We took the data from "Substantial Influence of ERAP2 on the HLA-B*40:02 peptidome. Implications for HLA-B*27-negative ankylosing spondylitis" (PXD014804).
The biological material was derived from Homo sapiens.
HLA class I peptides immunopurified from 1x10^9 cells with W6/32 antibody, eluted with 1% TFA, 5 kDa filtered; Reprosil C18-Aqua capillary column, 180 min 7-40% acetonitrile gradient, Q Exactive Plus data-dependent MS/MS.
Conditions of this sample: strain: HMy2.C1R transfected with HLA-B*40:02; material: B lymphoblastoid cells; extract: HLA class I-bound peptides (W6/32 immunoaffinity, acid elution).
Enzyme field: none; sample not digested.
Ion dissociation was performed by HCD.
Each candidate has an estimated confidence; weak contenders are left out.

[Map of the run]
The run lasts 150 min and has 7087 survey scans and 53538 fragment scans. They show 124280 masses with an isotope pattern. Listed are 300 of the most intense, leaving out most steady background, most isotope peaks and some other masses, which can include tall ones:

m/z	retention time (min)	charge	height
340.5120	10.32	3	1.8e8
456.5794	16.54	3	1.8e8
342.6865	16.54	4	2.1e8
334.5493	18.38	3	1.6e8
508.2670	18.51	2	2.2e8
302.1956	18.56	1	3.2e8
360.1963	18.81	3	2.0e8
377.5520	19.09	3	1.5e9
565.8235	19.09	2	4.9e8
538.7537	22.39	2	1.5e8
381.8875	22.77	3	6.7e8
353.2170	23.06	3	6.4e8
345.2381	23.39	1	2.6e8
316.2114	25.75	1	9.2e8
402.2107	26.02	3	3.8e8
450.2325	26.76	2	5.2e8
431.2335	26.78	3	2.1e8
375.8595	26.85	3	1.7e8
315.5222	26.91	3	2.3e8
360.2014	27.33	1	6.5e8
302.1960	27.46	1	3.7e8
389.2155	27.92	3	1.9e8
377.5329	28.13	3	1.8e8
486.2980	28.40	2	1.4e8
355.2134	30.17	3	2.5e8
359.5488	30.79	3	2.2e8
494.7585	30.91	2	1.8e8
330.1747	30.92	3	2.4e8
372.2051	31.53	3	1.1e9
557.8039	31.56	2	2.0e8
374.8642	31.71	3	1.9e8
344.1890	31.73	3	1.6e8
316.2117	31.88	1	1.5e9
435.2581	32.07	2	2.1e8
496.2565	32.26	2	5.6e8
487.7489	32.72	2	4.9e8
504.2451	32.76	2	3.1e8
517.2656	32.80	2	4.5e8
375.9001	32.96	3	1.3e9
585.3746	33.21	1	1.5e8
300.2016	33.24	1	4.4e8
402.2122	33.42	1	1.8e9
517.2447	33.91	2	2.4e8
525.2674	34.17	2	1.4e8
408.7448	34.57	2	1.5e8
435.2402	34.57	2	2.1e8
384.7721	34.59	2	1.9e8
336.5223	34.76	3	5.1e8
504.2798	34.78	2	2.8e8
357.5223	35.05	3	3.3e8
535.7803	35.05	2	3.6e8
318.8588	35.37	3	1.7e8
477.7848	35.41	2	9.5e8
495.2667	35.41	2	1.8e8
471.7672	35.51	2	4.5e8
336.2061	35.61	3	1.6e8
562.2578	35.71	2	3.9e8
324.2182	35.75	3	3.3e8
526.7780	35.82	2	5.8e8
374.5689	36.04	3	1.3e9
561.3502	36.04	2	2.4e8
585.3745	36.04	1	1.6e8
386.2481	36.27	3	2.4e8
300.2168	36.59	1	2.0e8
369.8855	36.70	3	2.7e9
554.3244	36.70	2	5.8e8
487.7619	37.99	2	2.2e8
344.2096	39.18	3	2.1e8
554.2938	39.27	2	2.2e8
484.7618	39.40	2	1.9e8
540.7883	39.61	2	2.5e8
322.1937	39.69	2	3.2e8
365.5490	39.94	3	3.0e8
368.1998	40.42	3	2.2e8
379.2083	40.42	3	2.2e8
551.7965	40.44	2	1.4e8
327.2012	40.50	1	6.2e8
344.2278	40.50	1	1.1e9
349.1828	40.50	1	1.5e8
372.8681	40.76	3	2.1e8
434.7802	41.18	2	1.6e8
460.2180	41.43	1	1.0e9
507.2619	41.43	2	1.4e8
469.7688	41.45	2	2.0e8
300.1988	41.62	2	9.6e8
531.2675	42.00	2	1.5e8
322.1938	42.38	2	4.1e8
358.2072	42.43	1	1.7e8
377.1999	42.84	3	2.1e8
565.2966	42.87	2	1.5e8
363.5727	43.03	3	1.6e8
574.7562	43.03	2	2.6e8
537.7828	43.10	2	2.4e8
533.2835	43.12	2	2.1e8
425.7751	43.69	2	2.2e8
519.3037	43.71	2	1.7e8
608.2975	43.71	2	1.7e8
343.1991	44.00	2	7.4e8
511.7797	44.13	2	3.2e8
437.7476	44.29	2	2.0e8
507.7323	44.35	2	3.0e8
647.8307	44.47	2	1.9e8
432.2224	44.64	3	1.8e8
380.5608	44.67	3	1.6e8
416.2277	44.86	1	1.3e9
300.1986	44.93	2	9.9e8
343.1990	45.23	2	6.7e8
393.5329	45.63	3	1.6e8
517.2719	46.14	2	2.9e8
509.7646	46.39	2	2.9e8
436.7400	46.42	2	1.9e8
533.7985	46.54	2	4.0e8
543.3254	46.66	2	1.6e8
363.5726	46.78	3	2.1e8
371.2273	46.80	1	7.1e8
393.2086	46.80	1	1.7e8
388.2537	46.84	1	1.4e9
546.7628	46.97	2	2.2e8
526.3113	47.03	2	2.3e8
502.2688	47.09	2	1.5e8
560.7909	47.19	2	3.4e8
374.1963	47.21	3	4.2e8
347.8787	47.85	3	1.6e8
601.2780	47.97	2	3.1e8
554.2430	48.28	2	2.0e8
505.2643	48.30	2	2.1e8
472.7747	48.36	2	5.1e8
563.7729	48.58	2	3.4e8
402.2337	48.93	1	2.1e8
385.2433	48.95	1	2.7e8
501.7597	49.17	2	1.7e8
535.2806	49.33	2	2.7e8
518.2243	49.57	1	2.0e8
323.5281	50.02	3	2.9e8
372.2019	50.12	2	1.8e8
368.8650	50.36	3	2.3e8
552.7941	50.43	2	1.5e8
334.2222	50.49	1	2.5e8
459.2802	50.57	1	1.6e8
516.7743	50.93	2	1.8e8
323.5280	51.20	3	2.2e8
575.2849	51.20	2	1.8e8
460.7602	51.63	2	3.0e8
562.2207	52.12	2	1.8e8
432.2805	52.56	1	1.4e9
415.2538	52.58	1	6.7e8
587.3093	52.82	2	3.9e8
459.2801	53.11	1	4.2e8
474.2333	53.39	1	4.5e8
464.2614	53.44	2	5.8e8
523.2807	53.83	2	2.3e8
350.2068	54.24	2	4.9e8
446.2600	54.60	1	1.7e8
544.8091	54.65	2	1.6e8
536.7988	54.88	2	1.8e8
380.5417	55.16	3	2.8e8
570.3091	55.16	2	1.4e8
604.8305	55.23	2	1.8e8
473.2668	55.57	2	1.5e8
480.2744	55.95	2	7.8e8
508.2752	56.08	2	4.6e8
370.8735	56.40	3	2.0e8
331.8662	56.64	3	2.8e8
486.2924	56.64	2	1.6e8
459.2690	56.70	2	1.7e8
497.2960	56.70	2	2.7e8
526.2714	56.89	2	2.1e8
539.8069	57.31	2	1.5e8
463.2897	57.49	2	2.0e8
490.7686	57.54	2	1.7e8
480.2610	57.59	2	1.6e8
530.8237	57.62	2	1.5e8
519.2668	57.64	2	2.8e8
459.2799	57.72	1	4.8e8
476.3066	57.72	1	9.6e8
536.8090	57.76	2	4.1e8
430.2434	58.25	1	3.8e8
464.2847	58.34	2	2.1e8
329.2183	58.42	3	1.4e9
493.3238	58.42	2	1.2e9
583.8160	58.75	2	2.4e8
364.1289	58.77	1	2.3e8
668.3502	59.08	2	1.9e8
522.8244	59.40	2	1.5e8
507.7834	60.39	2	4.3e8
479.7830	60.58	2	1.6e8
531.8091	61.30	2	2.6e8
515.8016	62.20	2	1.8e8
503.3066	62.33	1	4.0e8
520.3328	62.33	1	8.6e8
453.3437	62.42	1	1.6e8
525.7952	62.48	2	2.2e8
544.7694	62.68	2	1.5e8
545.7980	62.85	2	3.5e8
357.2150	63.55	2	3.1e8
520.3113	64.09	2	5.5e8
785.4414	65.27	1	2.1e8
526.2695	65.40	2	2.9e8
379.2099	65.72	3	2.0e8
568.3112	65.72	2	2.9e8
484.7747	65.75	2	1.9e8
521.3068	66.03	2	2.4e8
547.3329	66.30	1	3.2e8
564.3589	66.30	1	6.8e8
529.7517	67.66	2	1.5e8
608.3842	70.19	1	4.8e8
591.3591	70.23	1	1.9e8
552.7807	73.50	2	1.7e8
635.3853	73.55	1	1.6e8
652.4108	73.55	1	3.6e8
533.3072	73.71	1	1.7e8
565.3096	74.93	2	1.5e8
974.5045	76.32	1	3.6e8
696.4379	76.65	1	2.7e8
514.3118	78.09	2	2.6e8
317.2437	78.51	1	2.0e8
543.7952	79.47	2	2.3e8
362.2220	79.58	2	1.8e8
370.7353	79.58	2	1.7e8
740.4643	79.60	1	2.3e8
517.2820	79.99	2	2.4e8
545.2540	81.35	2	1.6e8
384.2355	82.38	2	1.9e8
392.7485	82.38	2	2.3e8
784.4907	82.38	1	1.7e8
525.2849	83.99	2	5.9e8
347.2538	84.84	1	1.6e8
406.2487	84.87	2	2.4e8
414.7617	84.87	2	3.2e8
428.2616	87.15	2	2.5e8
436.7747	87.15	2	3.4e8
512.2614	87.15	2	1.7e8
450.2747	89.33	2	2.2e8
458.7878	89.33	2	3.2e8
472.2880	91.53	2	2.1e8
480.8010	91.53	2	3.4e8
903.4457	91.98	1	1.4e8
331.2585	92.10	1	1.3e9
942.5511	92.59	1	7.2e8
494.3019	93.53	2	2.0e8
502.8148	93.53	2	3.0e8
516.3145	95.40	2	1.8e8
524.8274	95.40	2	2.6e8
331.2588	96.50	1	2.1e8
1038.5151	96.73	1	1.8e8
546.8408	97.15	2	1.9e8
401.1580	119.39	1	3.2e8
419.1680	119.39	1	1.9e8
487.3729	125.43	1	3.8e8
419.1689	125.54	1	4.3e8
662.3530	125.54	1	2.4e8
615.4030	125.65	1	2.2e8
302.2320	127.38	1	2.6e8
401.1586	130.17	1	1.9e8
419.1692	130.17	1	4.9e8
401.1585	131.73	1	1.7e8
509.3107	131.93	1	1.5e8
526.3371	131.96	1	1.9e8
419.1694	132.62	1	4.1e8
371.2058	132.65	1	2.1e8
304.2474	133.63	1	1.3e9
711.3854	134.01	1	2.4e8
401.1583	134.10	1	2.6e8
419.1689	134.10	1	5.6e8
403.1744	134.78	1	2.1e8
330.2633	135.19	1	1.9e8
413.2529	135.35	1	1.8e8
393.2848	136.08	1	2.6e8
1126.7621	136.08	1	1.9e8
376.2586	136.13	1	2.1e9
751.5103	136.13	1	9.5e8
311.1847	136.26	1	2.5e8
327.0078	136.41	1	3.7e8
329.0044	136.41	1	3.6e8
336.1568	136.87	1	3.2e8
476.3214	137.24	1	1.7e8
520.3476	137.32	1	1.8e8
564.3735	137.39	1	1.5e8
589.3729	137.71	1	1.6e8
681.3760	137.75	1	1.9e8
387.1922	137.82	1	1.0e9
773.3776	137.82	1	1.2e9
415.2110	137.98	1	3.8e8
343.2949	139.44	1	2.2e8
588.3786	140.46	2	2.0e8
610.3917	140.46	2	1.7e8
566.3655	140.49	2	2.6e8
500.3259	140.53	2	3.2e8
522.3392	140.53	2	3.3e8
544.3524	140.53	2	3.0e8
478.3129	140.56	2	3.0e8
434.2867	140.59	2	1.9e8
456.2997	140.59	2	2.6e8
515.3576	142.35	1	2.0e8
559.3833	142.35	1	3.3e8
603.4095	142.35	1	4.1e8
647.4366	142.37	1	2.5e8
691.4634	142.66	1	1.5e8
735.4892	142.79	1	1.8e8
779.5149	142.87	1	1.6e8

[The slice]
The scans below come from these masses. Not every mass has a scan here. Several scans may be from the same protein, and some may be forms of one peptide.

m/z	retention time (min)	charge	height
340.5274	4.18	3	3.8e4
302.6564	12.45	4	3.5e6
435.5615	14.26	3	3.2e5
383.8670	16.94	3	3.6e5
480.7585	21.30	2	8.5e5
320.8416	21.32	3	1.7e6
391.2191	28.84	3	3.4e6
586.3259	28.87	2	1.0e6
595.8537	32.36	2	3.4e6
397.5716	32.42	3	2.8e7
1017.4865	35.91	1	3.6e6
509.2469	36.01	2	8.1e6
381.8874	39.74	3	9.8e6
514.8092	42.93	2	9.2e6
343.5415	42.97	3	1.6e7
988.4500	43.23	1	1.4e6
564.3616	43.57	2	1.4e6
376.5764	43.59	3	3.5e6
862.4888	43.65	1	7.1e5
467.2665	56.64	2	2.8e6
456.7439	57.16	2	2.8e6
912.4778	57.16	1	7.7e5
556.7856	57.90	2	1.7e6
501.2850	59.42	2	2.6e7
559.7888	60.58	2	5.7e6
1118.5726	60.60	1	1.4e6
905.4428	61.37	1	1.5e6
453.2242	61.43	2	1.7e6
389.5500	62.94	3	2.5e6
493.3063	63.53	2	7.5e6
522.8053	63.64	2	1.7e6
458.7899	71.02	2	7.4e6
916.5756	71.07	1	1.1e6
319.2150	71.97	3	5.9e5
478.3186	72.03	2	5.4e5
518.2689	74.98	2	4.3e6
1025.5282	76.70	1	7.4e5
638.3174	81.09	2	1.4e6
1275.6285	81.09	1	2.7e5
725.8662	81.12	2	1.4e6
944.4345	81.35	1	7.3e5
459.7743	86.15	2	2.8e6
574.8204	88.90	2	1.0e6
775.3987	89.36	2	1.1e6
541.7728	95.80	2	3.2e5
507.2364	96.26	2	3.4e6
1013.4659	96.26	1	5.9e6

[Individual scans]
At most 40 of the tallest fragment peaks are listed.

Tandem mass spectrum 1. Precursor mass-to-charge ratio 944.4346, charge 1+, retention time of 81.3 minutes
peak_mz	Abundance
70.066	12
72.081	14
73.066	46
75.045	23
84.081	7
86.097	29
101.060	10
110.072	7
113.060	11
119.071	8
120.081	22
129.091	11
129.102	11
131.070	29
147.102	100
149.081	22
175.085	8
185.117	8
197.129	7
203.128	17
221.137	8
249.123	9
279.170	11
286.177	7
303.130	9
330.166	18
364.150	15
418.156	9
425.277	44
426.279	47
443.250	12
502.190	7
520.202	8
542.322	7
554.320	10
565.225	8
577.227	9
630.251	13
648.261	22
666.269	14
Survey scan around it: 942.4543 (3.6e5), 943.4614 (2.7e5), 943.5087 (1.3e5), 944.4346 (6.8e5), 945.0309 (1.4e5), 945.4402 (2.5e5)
Interpreted peaks:
y2 +FL: 279.17
b2 +TF: 249.12
b3 +D: 364.15
b7: 666.27
b5-H2O: 520.20
b6-H2O: 577.23
b7-H2O: 648.26
internal-SSGA: 303.13
immonium L/I: 86.10
immonium F: 120.08
Likeliest peptide: TFDSSGAFL - 90%

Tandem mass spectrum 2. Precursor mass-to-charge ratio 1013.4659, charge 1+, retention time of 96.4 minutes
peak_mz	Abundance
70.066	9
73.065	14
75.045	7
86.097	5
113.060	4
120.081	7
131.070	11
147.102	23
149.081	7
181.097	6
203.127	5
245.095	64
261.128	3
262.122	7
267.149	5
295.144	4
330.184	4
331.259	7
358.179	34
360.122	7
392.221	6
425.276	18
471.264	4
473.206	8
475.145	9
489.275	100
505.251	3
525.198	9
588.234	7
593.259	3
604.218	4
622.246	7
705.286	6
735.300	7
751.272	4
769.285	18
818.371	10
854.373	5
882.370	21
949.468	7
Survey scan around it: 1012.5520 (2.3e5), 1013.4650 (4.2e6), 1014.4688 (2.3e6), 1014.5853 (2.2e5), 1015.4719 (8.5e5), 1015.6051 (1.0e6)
Interpreted peaks:
y3 +M[Oxidation]LL: 392.22
y4 +P: 489.28
b2 +FF: 295.14
b4 +DD: 525.20
b5 +P: 622.25
b6 +M[Oxidation]: 769.29
b7 +L: 882.37
y4-CH4SO: 425.28
y4-H2O: 471.26
b6-CH4SO: 705.29
b6-H2O: 751.27
b7-CH4SO: 818.37
a2: 267.15
a7: 854.37
precursor-CH4SO: 949.47
internal-PM[Oxidation]L: 358.18
internal-DPM[Oxidation]: 360.12
internal-DPM[Oxidation]L: 473.21
internal-DDPM[Oxidation]: 475.15
immonium P: 70.07
immonium L/I: 86.10
immonium F: 120.08
Likeliest peptide: FFDDPM[Oxidation]LL - 99%

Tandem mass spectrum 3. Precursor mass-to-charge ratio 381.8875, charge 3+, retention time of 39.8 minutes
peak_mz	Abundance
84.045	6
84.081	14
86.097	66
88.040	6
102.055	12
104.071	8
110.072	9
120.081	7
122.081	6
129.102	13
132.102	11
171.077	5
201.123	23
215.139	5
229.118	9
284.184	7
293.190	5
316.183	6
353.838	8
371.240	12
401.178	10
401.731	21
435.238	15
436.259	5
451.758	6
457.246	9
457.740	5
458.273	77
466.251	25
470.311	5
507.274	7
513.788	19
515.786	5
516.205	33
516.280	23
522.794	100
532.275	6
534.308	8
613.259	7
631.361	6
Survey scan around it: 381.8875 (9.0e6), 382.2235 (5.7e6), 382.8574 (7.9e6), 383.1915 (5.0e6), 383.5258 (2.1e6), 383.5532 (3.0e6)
Interpreted peaks:
y1 +L: 132.10
y7^2: 458.27
y8^2 +E: 522.79
b2 +VE: 229.12
y8-H2O^2: 513.79
a2: 201.12
internal-TRL: 371.24
immonium E-H2O: 84.05
immonium L/I: 86.10
immonium E: 102.06
Likeliest peptide: VETRLREQL - 45% or VETLRQERL - 30%
The evidence is split between these peptides.
Another precursor seems to contribute: REDDPVRM[Oxidation]L (3+), giving b3 401.18, y3 435.24, b4 516.21, y4 534.31, b5 613.26, y5 631.36

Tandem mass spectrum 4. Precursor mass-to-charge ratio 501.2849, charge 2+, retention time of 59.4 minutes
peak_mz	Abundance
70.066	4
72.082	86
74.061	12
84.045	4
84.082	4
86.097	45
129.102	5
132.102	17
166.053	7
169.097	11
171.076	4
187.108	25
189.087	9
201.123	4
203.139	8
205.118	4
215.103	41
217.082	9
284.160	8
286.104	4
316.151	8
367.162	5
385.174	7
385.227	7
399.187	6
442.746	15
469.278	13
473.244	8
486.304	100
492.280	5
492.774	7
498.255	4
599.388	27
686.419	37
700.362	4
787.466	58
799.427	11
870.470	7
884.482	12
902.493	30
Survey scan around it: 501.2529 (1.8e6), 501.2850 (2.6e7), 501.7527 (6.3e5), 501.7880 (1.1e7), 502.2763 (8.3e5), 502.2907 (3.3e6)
Interpreted peaks:
y1 +L: 132.10
y4 +PRT: 486.30
y5 +L: 599.39
y6 +S: 686.42
y7 +T: 787.47
y8 +D: 902.49
b2 +VD: 215.10
b3 +T: 316.15
b8: 870.47
y4-NH3: 469.28
y8-H2O: 884.48
y8-H2O^2: 442.75
b4-H2O: 385.17
b5-H2O: 498.26
a2: 187.11
precursor-H2O^2: 492.28
precursor-NH3^2: 492.77
internal-TS-H2O: 171.08
internal-TS: 189.09
internal-SL: 201.12
internal-DT: 217.08
immonium P: 70.07
immonium V: 72.08
immonium T: 74.06
immonium L/I: 86.10
Likeliest peptide: VDTSLPRTL - 99%

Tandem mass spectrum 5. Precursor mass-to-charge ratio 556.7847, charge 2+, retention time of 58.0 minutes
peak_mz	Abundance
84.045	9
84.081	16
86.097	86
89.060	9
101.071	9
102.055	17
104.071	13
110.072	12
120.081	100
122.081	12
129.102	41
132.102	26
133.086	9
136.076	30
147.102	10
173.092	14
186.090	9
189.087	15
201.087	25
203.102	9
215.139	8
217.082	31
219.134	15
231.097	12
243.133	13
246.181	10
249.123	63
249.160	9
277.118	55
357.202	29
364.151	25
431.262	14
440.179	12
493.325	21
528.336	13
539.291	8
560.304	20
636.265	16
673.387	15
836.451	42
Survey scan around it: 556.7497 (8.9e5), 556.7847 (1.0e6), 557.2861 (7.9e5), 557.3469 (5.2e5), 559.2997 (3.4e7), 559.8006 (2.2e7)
Interpreted peaks:
y2 +KV: 246.18
y4 +GQ: 431.26
y5 +E: 560.30
y6 +I: 673.39
y7 +Y: 836.45
b2 +FE: 277.12
b3 +Y: 440.18
a2: 249.12
internal-IE-CO: 215.14
internal-IE: 243.13
immonium E-H2O: 84.05
immonium K-NH3: 84.08
immonium L/I: 86.10
immonium Q: 101.07
immonium E: 102.06
immonium F: 120.08
immonium Y: 136.08
Likeliest peptide: FEYIEGQKV - 99%

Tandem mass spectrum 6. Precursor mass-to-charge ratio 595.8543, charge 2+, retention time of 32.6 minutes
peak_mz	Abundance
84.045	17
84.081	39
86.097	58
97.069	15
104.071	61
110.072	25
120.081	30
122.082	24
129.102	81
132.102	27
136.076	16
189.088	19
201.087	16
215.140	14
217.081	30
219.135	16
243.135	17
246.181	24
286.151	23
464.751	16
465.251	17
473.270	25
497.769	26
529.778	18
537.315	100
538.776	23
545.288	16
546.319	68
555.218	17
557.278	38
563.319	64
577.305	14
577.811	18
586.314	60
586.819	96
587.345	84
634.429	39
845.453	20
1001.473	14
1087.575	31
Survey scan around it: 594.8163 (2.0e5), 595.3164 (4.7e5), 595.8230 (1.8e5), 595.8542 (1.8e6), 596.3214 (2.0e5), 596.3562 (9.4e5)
Interpreted peaks:
y2 +KV: 246.18
y5 +FLK: 634.43
b2 +RE: 286.15
b4 +RD: 557.28
b7^2 +FLK: 473.27
b8^2 +K: 537.32
b7-NH3^2: 464.75
precursor-NH3^2: 587.35
immonium E-H2O: 84.05
immonium K-NH3: 84.08
immonium L/I: 86.10
immonium F: 120.08
b7-NH3^2 13C: 465.25
Likeliest peptide: RERDFLKKV - 90%

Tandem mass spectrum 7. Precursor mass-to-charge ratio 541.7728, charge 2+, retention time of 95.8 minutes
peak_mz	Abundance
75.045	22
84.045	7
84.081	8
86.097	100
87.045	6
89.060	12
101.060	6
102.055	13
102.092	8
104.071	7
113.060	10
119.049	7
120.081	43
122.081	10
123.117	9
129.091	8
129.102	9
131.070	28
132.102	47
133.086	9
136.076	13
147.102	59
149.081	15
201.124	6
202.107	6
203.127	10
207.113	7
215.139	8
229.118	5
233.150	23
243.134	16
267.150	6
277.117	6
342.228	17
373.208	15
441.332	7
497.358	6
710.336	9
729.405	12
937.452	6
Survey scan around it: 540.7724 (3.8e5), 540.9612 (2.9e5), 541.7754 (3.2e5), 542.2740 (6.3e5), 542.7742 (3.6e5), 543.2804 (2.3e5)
Interpreted peaks:
y1 +L: 132.10
y6: 710.34
b2 +TI: 215.14
b4 +AS: 373.21
immonium E-H2O: 84.05
immonium L/I: 86.10
immonium E: 102.06
immonium Y: 136.08
Likeliest peptide: TIASEANTYL - 20% or [Gln->pyro-Glu]-QELENLPGSL - 10%
The evidence is split between these peptides.

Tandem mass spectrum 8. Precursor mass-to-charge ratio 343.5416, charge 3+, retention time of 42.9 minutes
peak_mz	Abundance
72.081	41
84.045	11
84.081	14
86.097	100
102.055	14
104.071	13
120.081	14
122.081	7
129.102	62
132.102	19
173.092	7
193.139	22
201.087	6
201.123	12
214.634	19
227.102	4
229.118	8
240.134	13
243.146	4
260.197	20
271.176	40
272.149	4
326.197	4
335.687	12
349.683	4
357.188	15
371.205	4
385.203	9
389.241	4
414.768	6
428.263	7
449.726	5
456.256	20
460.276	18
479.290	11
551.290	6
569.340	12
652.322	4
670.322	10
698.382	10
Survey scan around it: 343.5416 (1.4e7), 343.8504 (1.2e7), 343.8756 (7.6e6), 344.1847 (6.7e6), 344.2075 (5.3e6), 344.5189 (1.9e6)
Interpreted peaks:
y1 +L: 132.10
y2 +K: 260.20
y3 +E: 389.24
y4 +A: 460.28
y7^2 +RVL: 414.77
y8^2 +E: 479.29
b2 +AE: 201.09
b3 +R: 357.19
b4 +V: 456.26
b5 +L: 569.34
a2: 173.09
a4: 428.26
immonium V: 72.08
immonium E-H2O: 84.05
immonium K-NH3: 84.08
immonium L/I: 86.10
immonium E: 102.06
Likeliest peptide: AERVLAEKL - 99%

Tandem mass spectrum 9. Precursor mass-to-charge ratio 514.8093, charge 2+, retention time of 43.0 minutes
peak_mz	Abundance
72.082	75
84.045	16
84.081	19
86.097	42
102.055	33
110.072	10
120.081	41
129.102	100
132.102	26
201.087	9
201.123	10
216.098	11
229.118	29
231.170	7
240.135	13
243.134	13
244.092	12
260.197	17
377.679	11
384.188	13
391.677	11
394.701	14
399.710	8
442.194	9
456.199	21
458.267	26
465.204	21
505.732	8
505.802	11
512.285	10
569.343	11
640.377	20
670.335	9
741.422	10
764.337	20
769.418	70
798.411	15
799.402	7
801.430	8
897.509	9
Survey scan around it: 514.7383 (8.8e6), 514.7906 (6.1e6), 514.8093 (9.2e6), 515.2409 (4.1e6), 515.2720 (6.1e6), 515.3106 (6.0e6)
The same neutral mass as scan 8, in a different charge state and at about the same time. Shared peaks include that scan's b2, b5, y1 and y2.
Interpreted peaks:
y1 +L: 132.10
y2 +K: 260.20
b2 +AE: 201.09
b5 +RVL: 569.34
b6 +A: 640.38
b7 +E: 769.42
b8 +K: 897.51
a7: 741.42
precursor-H2O^2: 505.80
immonium V: 72.08
immonium E-H2O: 84.05
immonium K-NH3: 84.08
immonium L/I: 86.10
immonium E: 102.06
Likeliest peptide: AERVLAEKL - 99%

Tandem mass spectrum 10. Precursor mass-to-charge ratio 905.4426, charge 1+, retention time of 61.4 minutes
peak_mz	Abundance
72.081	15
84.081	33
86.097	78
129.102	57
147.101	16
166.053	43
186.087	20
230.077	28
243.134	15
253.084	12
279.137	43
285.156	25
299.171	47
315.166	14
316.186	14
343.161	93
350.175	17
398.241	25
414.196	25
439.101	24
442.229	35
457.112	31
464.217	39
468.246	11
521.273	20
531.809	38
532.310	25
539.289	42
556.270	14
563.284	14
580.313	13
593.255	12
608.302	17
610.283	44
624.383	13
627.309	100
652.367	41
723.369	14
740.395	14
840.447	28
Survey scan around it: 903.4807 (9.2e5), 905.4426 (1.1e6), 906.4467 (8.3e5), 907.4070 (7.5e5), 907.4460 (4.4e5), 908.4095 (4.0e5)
Interpreted peaks:
y1 +M[Oxidation]: 166.05
y2 +I: 279.14
y3 +A: 350.18
y4 +N: 464.22
y5 +V: 563.28
b2 +ND: 230.08
b3 +I: 343.16
b4 +V: 442.23
b5 +N: 556.27
b6 +A: 627.31
b7 +I: 740.40
b6-NH3: 610.28
b7-NH3: 723.37
a3: 315.17
internal-NA: 186.09
internal-VNA: 285.16
internal-NAI: 299.17
internal-IVNA: 398.24
immonium V: 72.08
immonium L/I: 86.10
Likeliest peptide: NDIVNAIM[Oxidation] - 99%

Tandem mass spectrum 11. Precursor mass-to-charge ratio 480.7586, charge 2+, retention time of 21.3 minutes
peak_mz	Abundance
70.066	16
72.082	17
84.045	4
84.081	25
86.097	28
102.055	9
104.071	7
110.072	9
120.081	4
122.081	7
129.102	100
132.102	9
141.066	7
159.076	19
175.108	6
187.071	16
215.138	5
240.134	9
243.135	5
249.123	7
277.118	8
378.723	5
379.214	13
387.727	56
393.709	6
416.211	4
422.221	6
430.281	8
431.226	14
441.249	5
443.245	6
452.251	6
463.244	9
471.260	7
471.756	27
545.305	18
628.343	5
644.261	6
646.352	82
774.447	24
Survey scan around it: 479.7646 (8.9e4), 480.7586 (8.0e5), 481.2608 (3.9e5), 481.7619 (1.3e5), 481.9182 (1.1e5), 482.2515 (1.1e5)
Interpreted peaks:
y2 +GV: 175.11
y4 +RV: 430.28
y5 +D: 545.31
y6 +T: 646.35
y7 +K: 774.45
y7^2: 387.73
y8^2 +E: 452.25
b2 +GE: 187.07
b4 +KT: 416.21
b7^2 +DRV: 393.71
b8^2 +G: 422.22
y6-H2O: 628.34
y7-H2O^2: 378.72
y7-NH3^2: 379.21
y8-H2O^2: 443.25
a2: 159.08
precursor-H2O^2: 471.76
immonium V: 72.08
immonium E-H2O: 84.05
immonium K-NH3: 84.08
immonium E: 102.06
Likeliest peptide: GEKTDRVGV - 99%

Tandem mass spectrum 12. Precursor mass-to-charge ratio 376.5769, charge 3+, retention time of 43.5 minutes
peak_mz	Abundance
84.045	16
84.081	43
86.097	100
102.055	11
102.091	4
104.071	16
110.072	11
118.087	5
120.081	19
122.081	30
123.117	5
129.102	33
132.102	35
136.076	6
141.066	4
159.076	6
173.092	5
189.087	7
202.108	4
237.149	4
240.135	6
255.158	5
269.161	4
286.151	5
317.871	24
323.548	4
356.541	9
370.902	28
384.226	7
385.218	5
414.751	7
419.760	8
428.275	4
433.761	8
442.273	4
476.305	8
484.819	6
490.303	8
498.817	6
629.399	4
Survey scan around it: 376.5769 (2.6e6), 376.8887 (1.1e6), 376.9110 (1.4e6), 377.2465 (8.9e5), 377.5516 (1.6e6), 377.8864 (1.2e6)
Interpreted peaks:
y1 +L: 132.10
y5: 629.40
b7^2: 442.27
b8^2 +I: 498.82
b2-H2O: 240.14
b6-NH3^2: 384.23
b7-NH3^2: 433.76
b8-NH3^2: 490.30
precursor-NH3^3: 370.90
internal-ERV: 385.22
immonium E-H2O: 84.05
immonium K-NH3: 84.08
immonium L/I: 86.10
immonium E: 102.06
Likeliest peptide: KEKLERVIL - 90%

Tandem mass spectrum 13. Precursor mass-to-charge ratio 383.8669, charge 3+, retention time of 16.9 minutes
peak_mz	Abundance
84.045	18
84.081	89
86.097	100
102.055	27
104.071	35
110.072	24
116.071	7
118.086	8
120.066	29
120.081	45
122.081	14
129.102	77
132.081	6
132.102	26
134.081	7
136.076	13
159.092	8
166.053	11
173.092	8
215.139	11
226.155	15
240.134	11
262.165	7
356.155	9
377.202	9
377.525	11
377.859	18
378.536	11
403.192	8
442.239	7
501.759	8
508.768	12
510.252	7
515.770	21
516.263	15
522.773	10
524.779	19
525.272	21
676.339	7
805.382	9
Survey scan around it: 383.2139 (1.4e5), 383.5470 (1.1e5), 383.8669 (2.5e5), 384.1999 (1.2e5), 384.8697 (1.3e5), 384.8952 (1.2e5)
Interpreted peaks:
y1 +T: 120.07
y8^2: 501.76
b5: 676.34
b6 +E: 805.38
b6^2: 403.19
b8^2 +PK: 515.77
y1-H2O: 102.06
y2-NH3^2: 116.07
precursor-H2O^3: 377.86
immonium E-H2O: 84.05
immonium K-NH3: 84.08
immonium F: 120.08
Likeliest peptide: FERKDEPKT - 95%

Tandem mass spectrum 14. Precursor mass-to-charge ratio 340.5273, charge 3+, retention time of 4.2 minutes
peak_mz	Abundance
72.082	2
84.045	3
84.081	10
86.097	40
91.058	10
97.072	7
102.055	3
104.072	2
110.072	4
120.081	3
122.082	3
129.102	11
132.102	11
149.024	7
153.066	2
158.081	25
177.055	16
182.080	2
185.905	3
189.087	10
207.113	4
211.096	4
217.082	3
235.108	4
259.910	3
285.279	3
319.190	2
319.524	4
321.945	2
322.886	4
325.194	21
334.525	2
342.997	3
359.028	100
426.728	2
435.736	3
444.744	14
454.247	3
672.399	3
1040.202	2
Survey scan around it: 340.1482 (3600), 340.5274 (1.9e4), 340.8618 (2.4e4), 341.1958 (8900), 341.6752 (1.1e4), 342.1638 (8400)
Interpreted peaks: no assignments
Likeliest peptide: not identified

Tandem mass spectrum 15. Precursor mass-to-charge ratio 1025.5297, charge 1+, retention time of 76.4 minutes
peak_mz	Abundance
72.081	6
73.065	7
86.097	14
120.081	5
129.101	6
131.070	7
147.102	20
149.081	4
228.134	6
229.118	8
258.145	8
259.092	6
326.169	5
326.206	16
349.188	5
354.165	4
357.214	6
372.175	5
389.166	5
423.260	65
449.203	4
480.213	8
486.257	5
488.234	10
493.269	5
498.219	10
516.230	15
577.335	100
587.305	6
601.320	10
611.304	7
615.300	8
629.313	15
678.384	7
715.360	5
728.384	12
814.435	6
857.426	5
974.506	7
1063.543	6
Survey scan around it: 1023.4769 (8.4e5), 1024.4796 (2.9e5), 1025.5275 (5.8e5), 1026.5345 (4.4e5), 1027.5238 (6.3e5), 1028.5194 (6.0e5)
Interpreted peaks:
y3 +PPI: 326.21
y4 +P: 423.26
y6 +PG: 577.34
y7 +T: 678.38
b4: 449.20
internal-PGPP: 349.19
immonium L/I: 86.10
immonium F: 120.08
Likeliest peptide: AEFTPGPPPI - 90%

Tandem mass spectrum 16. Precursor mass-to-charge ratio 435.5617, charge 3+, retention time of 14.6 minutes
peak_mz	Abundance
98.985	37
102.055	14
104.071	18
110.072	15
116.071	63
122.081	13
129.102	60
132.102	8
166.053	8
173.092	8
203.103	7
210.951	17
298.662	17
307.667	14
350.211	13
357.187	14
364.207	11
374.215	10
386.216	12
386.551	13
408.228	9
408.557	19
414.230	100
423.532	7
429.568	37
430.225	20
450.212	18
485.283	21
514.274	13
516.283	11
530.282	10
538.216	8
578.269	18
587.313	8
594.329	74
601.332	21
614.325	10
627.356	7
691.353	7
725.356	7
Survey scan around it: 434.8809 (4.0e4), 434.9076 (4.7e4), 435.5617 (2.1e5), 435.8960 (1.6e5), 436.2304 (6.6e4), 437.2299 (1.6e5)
Interpreted peaks:
y1 +M[Oxidation]: 166.05
y3 +QR: 450.21
y4 +Q: 578.27
y5 +L: 691.35
b3 +REA: 357.19
b4 +K: 485.28
b5 +E: 614.33
b5^2: 307.67
b6^2 +L: 364.21
y3-CH4SO: 386.22
y4-CH4SO: 514.27
y5-CH4SO: 627.36
b5-H2O^2: 298.66
precursor-CH4SO^3: 414.23
immonium E: 102.06
Likeliest peptide: REAKELQQRM[Oxidation] - 99%

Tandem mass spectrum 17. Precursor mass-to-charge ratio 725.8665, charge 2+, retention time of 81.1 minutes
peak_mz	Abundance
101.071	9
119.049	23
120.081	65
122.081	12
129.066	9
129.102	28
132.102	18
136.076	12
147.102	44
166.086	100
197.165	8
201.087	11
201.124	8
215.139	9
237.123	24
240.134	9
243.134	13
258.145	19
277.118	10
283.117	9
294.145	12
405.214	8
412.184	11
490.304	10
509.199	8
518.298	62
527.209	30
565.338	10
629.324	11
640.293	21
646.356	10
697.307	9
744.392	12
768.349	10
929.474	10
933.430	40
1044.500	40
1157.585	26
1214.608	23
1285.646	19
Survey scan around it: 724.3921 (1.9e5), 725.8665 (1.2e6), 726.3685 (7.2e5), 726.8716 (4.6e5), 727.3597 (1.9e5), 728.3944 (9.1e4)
Interpreted peaks:
y1 +F: 166.09
y2 +A: 237.12
y3 +G: 294.15
y9: 933.43
b2 +KE: 258.15
b3 +F: 405.21
b4 +L: 518.30
b6 +PE: 744.39
b8 +GQ: 929.47
b9 +D: 1044.50
b10 +I: 1157.59
b11 +G: 1214.61
b12 +A: 1285.65
b2-H2O: 240.13
a4: 490.30
internal-GA: 129.07
internal-EF: 277.12
internal-PEGQ: 412.18
internal-PEGQD: 527.21
internal-PEGQDI: 640.29
immonium Q: 101.07
immonium F: 120.08
Likeliest peptide: KEFLPEGQDIGAF - 99%

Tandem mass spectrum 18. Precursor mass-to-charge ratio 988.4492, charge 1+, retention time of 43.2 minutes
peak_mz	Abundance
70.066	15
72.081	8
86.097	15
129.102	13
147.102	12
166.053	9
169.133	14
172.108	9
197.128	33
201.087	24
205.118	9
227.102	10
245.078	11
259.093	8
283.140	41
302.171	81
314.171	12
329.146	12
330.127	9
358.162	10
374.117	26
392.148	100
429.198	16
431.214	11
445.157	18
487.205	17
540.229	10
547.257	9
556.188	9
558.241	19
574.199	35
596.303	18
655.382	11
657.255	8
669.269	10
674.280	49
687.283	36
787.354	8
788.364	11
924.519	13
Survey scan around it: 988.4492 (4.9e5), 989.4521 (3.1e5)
Interpreted peaks:
y2 +VS: 205.12
y3 +P: 302.17
y4 +E: 431.21
y7 +IDE: 788.36
b2 +AE: 201.09
b3 +I: 314.17
b4 +D: 429.20
b5 +E: 558.24
b6 +E: 687.28
b5-H2O: 540.23
b6-H2O: 669.27
internal-EID: 358.16
internal-DEE: 374.12
internal-EIDE: 487.21
immonium P: 70.07
immonium V: 72.08
immonium L/I: 86.10
Likeliest peptide: AEIDEEPVS - 99%

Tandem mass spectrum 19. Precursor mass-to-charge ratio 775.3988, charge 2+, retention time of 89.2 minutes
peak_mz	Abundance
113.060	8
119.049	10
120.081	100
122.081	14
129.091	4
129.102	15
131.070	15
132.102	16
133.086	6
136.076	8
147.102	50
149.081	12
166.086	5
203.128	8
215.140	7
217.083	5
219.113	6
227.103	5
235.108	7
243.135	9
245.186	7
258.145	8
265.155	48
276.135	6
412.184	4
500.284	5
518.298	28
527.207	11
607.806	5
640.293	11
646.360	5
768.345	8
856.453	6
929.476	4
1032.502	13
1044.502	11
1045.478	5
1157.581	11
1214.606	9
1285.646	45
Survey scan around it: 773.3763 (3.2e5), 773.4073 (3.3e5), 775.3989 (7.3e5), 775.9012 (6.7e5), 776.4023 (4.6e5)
Relative to scan 17, the neutral mass is about 99.06 Da heavier. Shared peaks include that scan's b2, b4, b8, b9, b10, b11 and b12. Moved by the same mass: scan 17's y1 to 265.16 (y2 here), y9 to 1032.50 (y10 here).
Interpreted peaks:
y2 +FV: 265.16
y10: 1032.50
b2 +KE: 258.15
b4 +FL: 518.30
b8: 929.48
b9 +D: 1044.50
b10 +I: 1157.58
b11 +G: 1214.61
b11^2: 607.81
b12 +A: 1285.65
b4-H2O: 500.28
internal-AF: 219.11
internal-PE: 227.10
internal-GAF: 276.14
internal-PEGQ: 412.18
internal-PEGQD: 527.21
internal-PEGQDI: 640.29
immonium F: 120.08
Likeliest peptide: KEFLPEGQDIGAFV - 99%

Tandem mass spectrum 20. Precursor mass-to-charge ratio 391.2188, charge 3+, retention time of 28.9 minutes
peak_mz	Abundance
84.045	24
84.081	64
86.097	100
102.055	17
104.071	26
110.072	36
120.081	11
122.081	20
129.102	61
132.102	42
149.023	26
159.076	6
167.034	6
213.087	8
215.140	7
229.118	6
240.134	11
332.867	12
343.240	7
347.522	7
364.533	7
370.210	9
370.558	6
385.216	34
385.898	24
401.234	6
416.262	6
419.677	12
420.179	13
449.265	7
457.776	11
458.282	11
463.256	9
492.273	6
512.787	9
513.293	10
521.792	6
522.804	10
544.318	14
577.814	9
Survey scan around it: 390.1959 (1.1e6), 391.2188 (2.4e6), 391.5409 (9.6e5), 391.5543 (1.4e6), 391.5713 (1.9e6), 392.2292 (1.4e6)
Interpreted peaks:
y1 +L: 132.10
y3 +RQ: 416.26
y4 +Q: 544.32
y6^2 +EK: 401.23
y7^2 +L: 457.78
y7-NH3^2: 449.27
y8-H2O^2: 513.29
precursor-H2O^3: 385.22
immonium E-H2O: 84.05
immonium K-NH3: 84.08
immonium L/I: 86.10
immonium E: 102.06
y7^2 13C: 458.28
Likeliest peptide: QELEKQRQL - 98%

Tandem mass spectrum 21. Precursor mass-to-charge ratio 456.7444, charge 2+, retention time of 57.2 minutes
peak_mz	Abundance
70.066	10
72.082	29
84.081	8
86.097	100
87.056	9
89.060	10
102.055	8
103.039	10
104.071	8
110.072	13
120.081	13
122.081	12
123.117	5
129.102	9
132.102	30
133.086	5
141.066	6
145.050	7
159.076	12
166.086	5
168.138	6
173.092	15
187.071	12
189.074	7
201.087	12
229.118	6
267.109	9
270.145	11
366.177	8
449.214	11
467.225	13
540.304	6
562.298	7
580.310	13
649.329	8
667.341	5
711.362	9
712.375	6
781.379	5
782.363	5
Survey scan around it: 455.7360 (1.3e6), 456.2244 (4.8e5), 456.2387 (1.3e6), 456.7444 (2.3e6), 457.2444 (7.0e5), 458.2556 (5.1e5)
Interpreted peaks:
y1 +L: 132.10
b2 +HE: 267.11
b3 +V: 366.18
b4 +T: 467.23
b5 +L: 580.31
b6 +S: 667.34
b7 +N: 781.38
y2-NH3: 229.12
b4-H2O: 449.21
b5-H2O: 562.30
b6-H2O: 649.33
immonium V: 72.08
immonium L/I: 86.10
immonium N: 87.06
immonium E: 102.06
immonium H: 110.07
Likeliest peptide: HEVTLSNL - 98%

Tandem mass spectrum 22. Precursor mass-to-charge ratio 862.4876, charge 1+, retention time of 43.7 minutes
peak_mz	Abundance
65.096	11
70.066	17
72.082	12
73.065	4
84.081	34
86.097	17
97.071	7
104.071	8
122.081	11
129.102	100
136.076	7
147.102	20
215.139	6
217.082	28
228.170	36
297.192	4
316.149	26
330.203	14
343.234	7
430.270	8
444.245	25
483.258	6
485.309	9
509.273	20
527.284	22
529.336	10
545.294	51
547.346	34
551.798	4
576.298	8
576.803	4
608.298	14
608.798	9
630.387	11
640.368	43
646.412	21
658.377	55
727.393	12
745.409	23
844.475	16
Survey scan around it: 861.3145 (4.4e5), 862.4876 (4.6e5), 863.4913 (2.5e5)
Interpreted peaks:
y5: 547.35
y6 +V: 646.41
b2 +SE: 217.08
b3 +V: 316.15
b4 +K: 444.25
b5 +T: 545.29
b6 +L: 658.38
b7 +S: 745.41
y5-H2O: 529.34
b5-H2O: 527.28
b6-H2O: 640.37
b7-H2O: 727.39
a6: 630.39
precursor-H2O: 844.48
internal-TL: 215.14
internal-VK: 228.17
internal-KTL: 343.23
immonium V: 72.08
immonium K-NH3: 84.08
immonium L/I: 86.10
Likeliest peptide: SEVKTLSV - 99%

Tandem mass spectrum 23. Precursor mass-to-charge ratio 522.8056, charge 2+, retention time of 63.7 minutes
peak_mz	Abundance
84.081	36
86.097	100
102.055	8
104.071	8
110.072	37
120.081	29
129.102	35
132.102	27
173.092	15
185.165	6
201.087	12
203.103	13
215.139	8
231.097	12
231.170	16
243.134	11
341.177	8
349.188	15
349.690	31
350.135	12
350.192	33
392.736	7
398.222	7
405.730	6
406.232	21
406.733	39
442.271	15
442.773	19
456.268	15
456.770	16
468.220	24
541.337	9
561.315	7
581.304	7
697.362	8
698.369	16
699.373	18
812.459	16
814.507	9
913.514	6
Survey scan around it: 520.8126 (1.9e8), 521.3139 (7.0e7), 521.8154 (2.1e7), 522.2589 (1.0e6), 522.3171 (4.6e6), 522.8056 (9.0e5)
Interpreted peaks: no assignments
Likeliest peptide: no peptide assigned

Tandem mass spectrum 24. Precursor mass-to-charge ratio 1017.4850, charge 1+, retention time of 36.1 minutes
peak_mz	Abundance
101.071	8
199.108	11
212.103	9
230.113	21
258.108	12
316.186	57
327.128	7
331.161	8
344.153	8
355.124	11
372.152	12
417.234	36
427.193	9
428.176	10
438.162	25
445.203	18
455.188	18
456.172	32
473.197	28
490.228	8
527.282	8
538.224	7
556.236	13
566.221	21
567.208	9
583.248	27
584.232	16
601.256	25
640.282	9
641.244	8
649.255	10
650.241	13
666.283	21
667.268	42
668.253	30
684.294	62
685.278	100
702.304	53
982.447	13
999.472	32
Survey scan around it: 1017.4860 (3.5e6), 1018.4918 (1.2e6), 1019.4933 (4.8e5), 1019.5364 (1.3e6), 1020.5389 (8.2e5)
Interpreted peaks:
y3 +PTV: 316.19
y4 +T: 417.23
b2 +QE: 258.11
b3 +N: 372.15
b4 +T: 473.20
b5 +Q: 601.26
b6 +T: 702.30
y5-H2O: 527.28
b4-H2O: 455.19
b4-NH3: 456.17
b5-H2O: 583.25
b5-NH3: 584.23
b6-H2O: 684.29
b6-NH3: 685.28
a1: 101.07
a2: 230.11
a3: 344.15
a4: 445.20
precursor-H2O: 999.47
internal-TP: 199.11
internal-TQT: 331.16
Likeliest peptide: QENTQTPTV - 99%

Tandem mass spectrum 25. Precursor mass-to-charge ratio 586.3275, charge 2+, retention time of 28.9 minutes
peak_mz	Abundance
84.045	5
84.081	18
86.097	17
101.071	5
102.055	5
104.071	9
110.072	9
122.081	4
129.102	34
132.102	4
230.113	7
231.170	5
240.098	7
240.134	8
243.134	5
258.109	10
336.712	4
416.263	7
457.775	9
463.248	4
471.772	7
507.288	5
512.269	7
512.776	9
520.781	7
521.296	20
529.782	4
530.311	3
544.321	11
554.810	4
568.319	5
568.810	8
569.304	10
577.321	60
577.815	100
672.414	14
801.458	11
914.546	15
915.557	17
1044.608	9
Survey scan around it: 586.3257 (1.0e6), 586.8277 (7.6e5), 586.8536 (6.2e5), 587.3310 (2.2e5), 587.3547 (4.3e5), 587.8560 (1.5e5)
The same neutral mass as scan 20, at another charge and at about the same time. Shared peaks include scan 20's y1, y3, y4 and y7^2.
Interpreted peaks:
y1 +L: 132.10
y3 +RQ: 416.26
y4 +Q: 544.32
y5 +K: 672.41
y5^2: 336.71
y6 +E: 801.46
y7 +L: 914.55
y7^2: 457.78
b2 +QE: 258.11
b8^2: 520.78
y2-NH3: 243.13
b2-H2O: 240.10
b8-NH3^2: 512.27
a1: 101.07
a2: 230.11
precursor-H2O^2: 577.32
precursor-NH3^2: 577.82
immonium E-H2O: 84.05
immonium K-NH3: 84.08
immonium L/I: 86.10
immonium E: 102.06
y7 13C: 915.56
Likeliest peptide: QELEKQRQL - 99%

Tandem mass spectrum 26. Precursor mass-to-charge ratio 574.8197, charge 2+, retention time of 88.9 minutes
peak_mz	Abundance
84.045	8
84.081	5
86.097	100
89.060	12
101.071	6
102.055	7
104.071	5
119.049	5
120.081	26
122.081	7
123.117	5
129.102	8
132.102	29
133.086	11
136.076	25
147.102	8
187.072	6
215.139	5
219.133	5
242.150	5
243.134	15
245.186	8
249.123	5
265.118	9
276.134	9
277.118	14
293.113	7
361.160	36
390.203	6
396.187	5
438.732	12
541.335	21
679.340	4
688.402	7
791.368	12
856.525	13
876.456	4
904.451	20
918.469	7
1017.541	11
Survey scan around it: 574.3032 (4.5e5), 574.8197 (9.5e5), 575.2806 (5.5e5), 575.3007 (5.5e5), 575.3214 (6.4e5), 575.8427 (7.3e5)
Interpreted peaks:
y1 +L: 132.10
y2 +L: 245.19
y7: 856.53
b2 +YE: 293.11
b6: 791.37
b6^2: 396.19
b7 +I: 904.45
b8 +L: 1017.54
a2: 265.12
a7: 876.46
immonium E-H2O: 84.05
immonium L/I: 86.10
immonium E: 102.06
immonium Y: 136.08
Likeliest peptide: YENLRDILL - 99%

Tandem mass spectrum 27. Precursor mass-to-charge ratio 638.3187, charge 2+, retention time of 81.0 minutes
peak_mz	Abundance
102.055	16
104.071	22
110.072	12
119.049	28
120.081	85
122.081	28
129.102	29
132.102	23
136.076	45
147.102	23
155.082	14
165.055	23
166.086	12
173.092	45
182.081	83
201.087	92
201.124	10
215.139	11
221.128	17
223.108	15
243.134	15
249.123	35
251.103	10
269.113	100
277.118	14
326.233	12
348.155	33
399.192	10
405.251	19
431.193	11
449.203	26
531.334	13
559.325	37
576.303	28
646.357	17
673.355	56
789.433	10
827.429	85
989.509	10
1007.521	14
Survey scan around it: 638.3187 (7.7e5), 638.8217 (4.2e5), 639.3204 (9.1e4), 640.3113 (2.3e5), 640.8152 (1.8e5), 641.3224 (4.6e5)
Against scan 15, the neutral mass is about 250.10 Da heavier. The peaks in common include that scan's b4. Shifted by that mass: scan 15's y3 to 576.30 (y5 here), y4 to 673.36 (y6 here), y6 to 827.43 (y8 here).
Interpreted peaks:
y1 +Y: 182.08
y2 +S: 269.11
y5 +PPI: 576.30
y6 +P: 673.36
y8 +PG: 827.43
b2 +AE: 201.09
b3 +F: 348.16
b4 +T: 449.20
b10: 1007.52
y2-H2O: 251.10
b4-H2O: 431.19
b10-H2O: 989.51
a2: 173.09
internal-PG: 155.08
internal-IS: 201.12
internal-FT-CO: 221.13
internal-FT: 249.12
internal-EF: 277.12
internal-PPPI: 405.25
internal-PGPPPI: 559.33
immonium E: 102.06
immonium F: 120.08
immonium Y: 136.08
Likeliest peptide: AEFTPGPPPISY - 99%

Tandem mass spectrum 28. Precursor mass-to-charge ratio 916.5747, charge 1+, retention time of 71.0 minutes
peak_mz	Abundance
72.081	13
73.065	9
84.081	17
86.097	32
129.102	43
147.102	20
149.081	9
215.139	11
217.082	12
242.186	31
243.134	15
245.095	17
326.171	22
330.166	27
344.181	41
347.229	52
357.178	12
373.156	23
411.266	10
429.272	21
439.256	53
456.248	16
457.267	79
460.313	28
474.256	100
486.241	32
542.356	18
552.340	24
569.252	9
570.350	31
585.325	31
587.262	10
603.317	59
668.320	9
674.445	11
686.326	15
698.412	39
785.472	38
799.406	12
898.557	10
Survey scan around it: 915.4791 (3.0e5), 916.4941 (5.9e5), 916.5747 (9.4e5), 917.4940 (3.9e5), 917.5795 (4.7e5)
Interpreted peaks:
y3 +KSL: 347.23
y4 +I: 460.31
y6 +TI: 674.45
b2 +LE: 243.13
b3 +T: 344.18
b4 +I: 457.27
b5 +I: 570.35
b7 +KS: 785.47
b4-H2O: 439.26
b5-H2O: 552.34
a2: 215.14
a4: 429.27
a5: 542.36
precursor-H2O: 898.56
internal-IK: 242.19
immonium K-NH3: 84.08
immonium L/I: 86.10
Likeliest peptide: LETIIKSL - 85% or LETIILSK - 10%
The evidence is split between these peptides.

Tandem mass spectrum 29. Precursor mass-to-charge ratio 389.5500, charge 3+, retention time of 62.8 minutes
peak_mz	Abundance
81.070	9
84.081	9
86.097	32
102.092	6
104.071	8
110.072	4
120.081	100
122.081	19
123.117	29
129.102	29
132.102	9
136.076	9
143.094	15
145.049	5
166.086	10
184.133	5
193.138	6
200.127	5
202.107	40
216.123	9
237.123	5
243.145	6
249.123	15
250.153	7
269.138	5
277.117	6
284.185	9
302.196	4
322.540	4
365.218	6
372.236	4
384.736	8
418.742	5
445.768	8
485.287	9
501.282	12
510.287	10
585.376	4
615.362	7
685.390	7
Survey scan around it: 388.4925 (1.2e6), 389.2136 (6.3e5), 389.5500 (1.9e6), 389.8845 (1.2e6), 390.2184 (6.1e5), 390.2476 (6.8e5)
Interpreted peaks:
y1 +F: 166.09
y2 +A: 237.12
y3 +K: 365.22
y5 +HI: 615.36
y7^2 +FK: 445.77
y8^2 +E: 510.29
b2 +FE: 277.12
b8^2: 501.28
a2: 249.12
immonium K-NH3: 84.08
immonium L/I: 86.10
immonium H: 110.07
immonium F: 120.08
Likeliest peptide: FEFKHIKAF - 99%

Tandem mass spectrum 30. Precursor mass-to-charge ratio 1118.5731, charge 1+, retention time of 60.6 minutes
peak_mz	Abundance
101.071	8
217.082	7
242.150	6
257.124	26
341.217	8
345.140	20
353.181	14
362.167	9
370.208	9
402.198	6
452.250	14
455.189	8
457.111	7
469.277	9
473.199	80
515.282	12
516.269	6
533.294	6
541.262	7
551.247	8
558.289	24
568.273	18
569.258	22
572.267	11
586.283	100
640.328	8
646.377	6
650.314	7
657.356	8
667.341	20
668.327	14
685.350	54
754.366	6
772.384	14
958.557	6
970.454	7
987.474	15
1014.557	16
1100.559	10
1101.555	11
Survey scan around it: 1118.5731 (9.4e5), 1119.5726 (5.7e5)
Interpreted peaks:
y5: 533.29
y6 +I: 646.38
b2 +SE: 217.08
b3 +Q: 345.14
b4 +Q: 473.20
b5 +I: 586.28
b6 +V: 685.35
b7 +S: 772.38
b9 +NT: 987.47
y5-H2O: 515.28
y5-NH3: 516.27
b5-H2O: 568.27
b5-NH3: 569.26
b6-H2O: 667.34
b6-NH3: 668.33
b7-H2O: 754.37
b9-NH3: 970.45
a5: 558.29
a6: 657.36
precursor-H2O: 1100.56
internal-QI: 242.15
internal-QQ: 257.12
internal-QIV: 341.22
internal-QQI: 370.21
internal-VSNT: 402.20
internal-QQIV: 469.28
immonium Q: 101.07
precursor-H2O 13C: 1101.56
Likeliest peptide: SEQQIVSNTL - 99%

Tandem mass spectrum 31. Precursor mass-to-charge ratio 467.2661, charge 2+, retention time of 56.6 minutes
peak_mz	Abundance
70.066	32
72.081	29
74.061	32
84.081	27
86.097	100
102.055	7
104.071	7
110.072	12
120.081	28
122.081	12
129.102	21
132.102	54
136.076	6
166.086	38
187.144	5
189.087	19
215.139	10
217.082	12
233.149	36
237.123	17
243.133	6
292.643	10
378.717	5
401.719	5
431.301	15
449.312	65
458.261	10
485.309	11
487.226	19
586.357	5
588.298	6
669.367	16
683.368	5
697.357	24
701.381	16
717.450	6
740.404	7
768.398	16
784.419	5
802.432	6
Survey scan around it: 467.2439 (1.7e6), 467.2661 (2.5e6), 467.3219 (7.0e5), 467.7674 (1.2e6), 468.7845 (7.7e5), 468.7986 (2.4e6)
Interpreted peaks:
y1 +L: 132.10
y2 +T: 233.15
y7: 717.45
b2 +SE: 217.08
b6: 588.30
b7 +L: 701.38
b8 +T: 802.43
b8^2: 401.72
y2-H2O: 215.14
b7-H2O: 683.37
b8-H2O: 784.42
a2: 189.09
precursor-H2O^2: 458.26
immonium V: 72.08
immonium T: 74.06
immonium K-NH3: 84.08
immonium L/I: 86.10
immonium E: 102.06
Likeliest peptide: SEKSVGLTL - 95%

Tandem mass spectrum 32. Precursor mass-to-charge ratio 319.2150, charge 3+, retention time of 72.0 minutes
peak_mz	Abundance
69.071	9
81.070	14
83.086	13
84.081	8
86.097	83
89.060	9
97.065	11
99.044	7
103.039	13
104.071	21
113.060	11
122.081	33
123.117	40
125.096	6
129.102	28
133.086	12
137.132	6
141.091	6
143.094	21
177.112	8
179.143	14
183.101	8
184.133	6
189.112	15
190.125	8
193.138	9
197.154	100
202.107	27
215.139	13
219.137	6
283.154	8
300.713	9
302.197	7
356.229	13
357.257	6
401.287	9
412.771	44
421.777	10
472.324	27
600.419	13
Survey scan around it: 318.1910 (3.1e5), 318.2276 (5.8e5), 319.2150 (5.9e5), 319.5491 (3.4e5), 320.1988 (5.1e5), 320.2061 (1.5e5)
Interpreted peaks:
y3 +LRL: 401.29
y4 +A: 472.32
y5 +K: 600.42
y5^2: 300.71
y6^2 +L: 357.26
y7^2 +E: 421.78
b7^2: 412.77
a2: 215.14
immonium K-NH3: 84.08
immonium L/I: 86.10
Likeliest peptide: IELKALRL - 99%

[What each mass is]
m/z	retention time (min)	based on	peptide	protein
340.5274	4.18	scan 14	unlabelled	-
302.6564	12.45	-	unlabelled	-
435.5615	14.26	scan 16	REAKELQQRM[Oxidation]	PLEC
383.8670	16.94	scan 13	FERKDEPKT	GIGYF2
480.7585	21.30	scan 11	GEKTDRVGV	GIGYF2
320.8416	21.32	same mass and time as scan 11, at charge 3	GEKTDRVGV	GIGYF2
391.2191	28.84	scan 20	QELEKQRQL	PLEC
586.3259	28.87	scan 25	QELEKQRQL	PLEC
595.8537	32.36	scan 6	RERDFLKKV	INTS11
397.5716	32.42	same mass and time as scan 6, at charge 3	RERDFLKKV	INTS11
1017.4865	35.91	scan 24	QENTQTPTV	NACA (or a close relative)
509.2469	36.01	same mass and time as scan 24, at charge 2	QENTQTPTV	NACA (or a close relative)
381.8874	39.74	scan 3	VETRLREQL (only a guess)	-
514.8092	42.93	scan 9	AERVLAEKL	PLEC
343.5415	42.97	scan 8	AERVLAEKL	PLEC
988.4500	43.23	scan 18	AEIDEEPVS	NACA (or a close relative)
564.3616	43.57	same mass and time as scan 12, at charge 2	KEKLERVIL	DPP3
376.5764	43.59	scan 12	KEKLERVIL	DPP3
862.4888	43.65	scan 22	SEVKTLSV	RESF1
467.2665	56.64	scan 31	SEKSVGLTL	TIAM2
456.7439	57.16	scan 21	HEVTLSNL	EPS15L1
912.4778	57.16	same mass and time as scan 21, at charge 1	HEVTLSNL	EPS15L1
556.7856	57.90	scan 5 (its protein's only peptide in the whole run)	FEYIEGQKV	ABCB7 (rests on one peptide)
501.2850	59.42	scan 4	VDTSLPRTL	EFTUD2
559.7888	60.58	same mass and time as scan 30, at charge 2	SEQQIVSNTL	EIF4G1
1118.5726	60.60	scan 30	SEQQIVSNTL	EIF4G1
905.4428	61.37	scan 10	NDIVNAIM[Oxidation]	NACA (or a close relative)
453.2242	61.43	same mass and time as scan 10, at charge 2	NDIVNAIM[Oxidation]	NACA (or a close relative)
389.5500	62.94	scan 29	FEFKHIKAF	INTS11
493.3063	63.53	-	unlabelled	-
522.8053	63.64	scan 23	unlabelled	-
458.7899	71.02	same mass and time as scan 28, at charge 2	LETIIKSL	EPS15L1
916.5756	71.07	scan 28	LETIIKSL	EPS15L1
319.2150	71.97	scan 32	IELKALRL	SMARCA4
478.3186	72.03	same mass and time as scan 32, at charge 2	IELKALRL	SMARCA4
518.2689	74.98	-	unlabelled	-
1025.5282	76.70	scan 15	AEFTPGPPPI	ZMIZ2
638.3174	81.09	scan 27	AEFTPGPPPISY	ZMIZ2
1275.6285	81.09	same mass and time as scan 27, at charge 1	AEFTPGPPPISY	ZMIZ2
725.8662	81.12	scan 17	KEFLPEGQDIGAF	EIF4G1
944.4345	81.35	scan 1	TFDSSGAFL	GIGYF2
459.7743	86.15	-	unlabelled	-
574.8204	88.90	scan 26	YENLRDILL	VRK1
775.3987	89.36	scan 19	KEFLPEGQDIGAFV	EIF4G1
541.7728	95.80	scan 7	TIASEANTYL (only a guess)	-
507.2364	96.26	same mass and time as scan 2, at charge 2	FFDDPM[Oxidation]LL	EFTUD2
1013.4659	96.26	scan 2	FFDDPM[Oxidation]LL	EFTUD2

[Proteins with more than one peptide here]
- Scans 1, 11 and 13: 3 peptides of GRB10-interacting GYF protein 2 (GIGYF2, Q6Y7W6). These scans cover residues 299-307, 356-364 and 394-402 of its 1299 residues.
- Scans 2 and 4: 2 peptides of 116 kDa U5 small nuclear ribonucleoprotein component (EFTUD2, Q15029). These scans cover residues 388-396 and 952-959 of its 972 residues.
- Scans 6 and 29: 2 peptides of Integrator complex subunit 11 (INTS11, Q5TA45). These scans cover residues 217-225 and 300-308 of its 600 residues.
- Scans 8, 9, 16, 20 and 25: 3 peptides of Plectin (PLEC, Q15149). These scans cover residues 1525-1534, 1829-1837 and 1968-1976 of its 4684 residues.
- Scans 10, 18 and 24: 3 peptides of Nascent polypeptide-associated complex subunit alpha (NACA, Q13765). These scans cover residues 57-65, 154-162 and 204-211 of its 215 residues. Each could also come from a close relative.
- Scans 15 and 27: 2 peptides of Zinc finger MIZ domain-containing protein 2 (ZMIZ2, Q8NF64). These scans cover residues 772-783 of its 920 residues.
- Scans 17, 19 and 30: 3 peptides of Eukaryotic translation initiation factor 4 gamma 1 (EIF4G1, Q04637). These scans cover residues 1404-1417 and 1469-1478 of its 1599 residues.
- Scans 21 and 28: 2 peptides of Epidermal growth factor receptor substrate 15-like 1 (EPS15L1, Q9UBC2). These scans cover residues 87-94 and 526-533 of its 864 residues.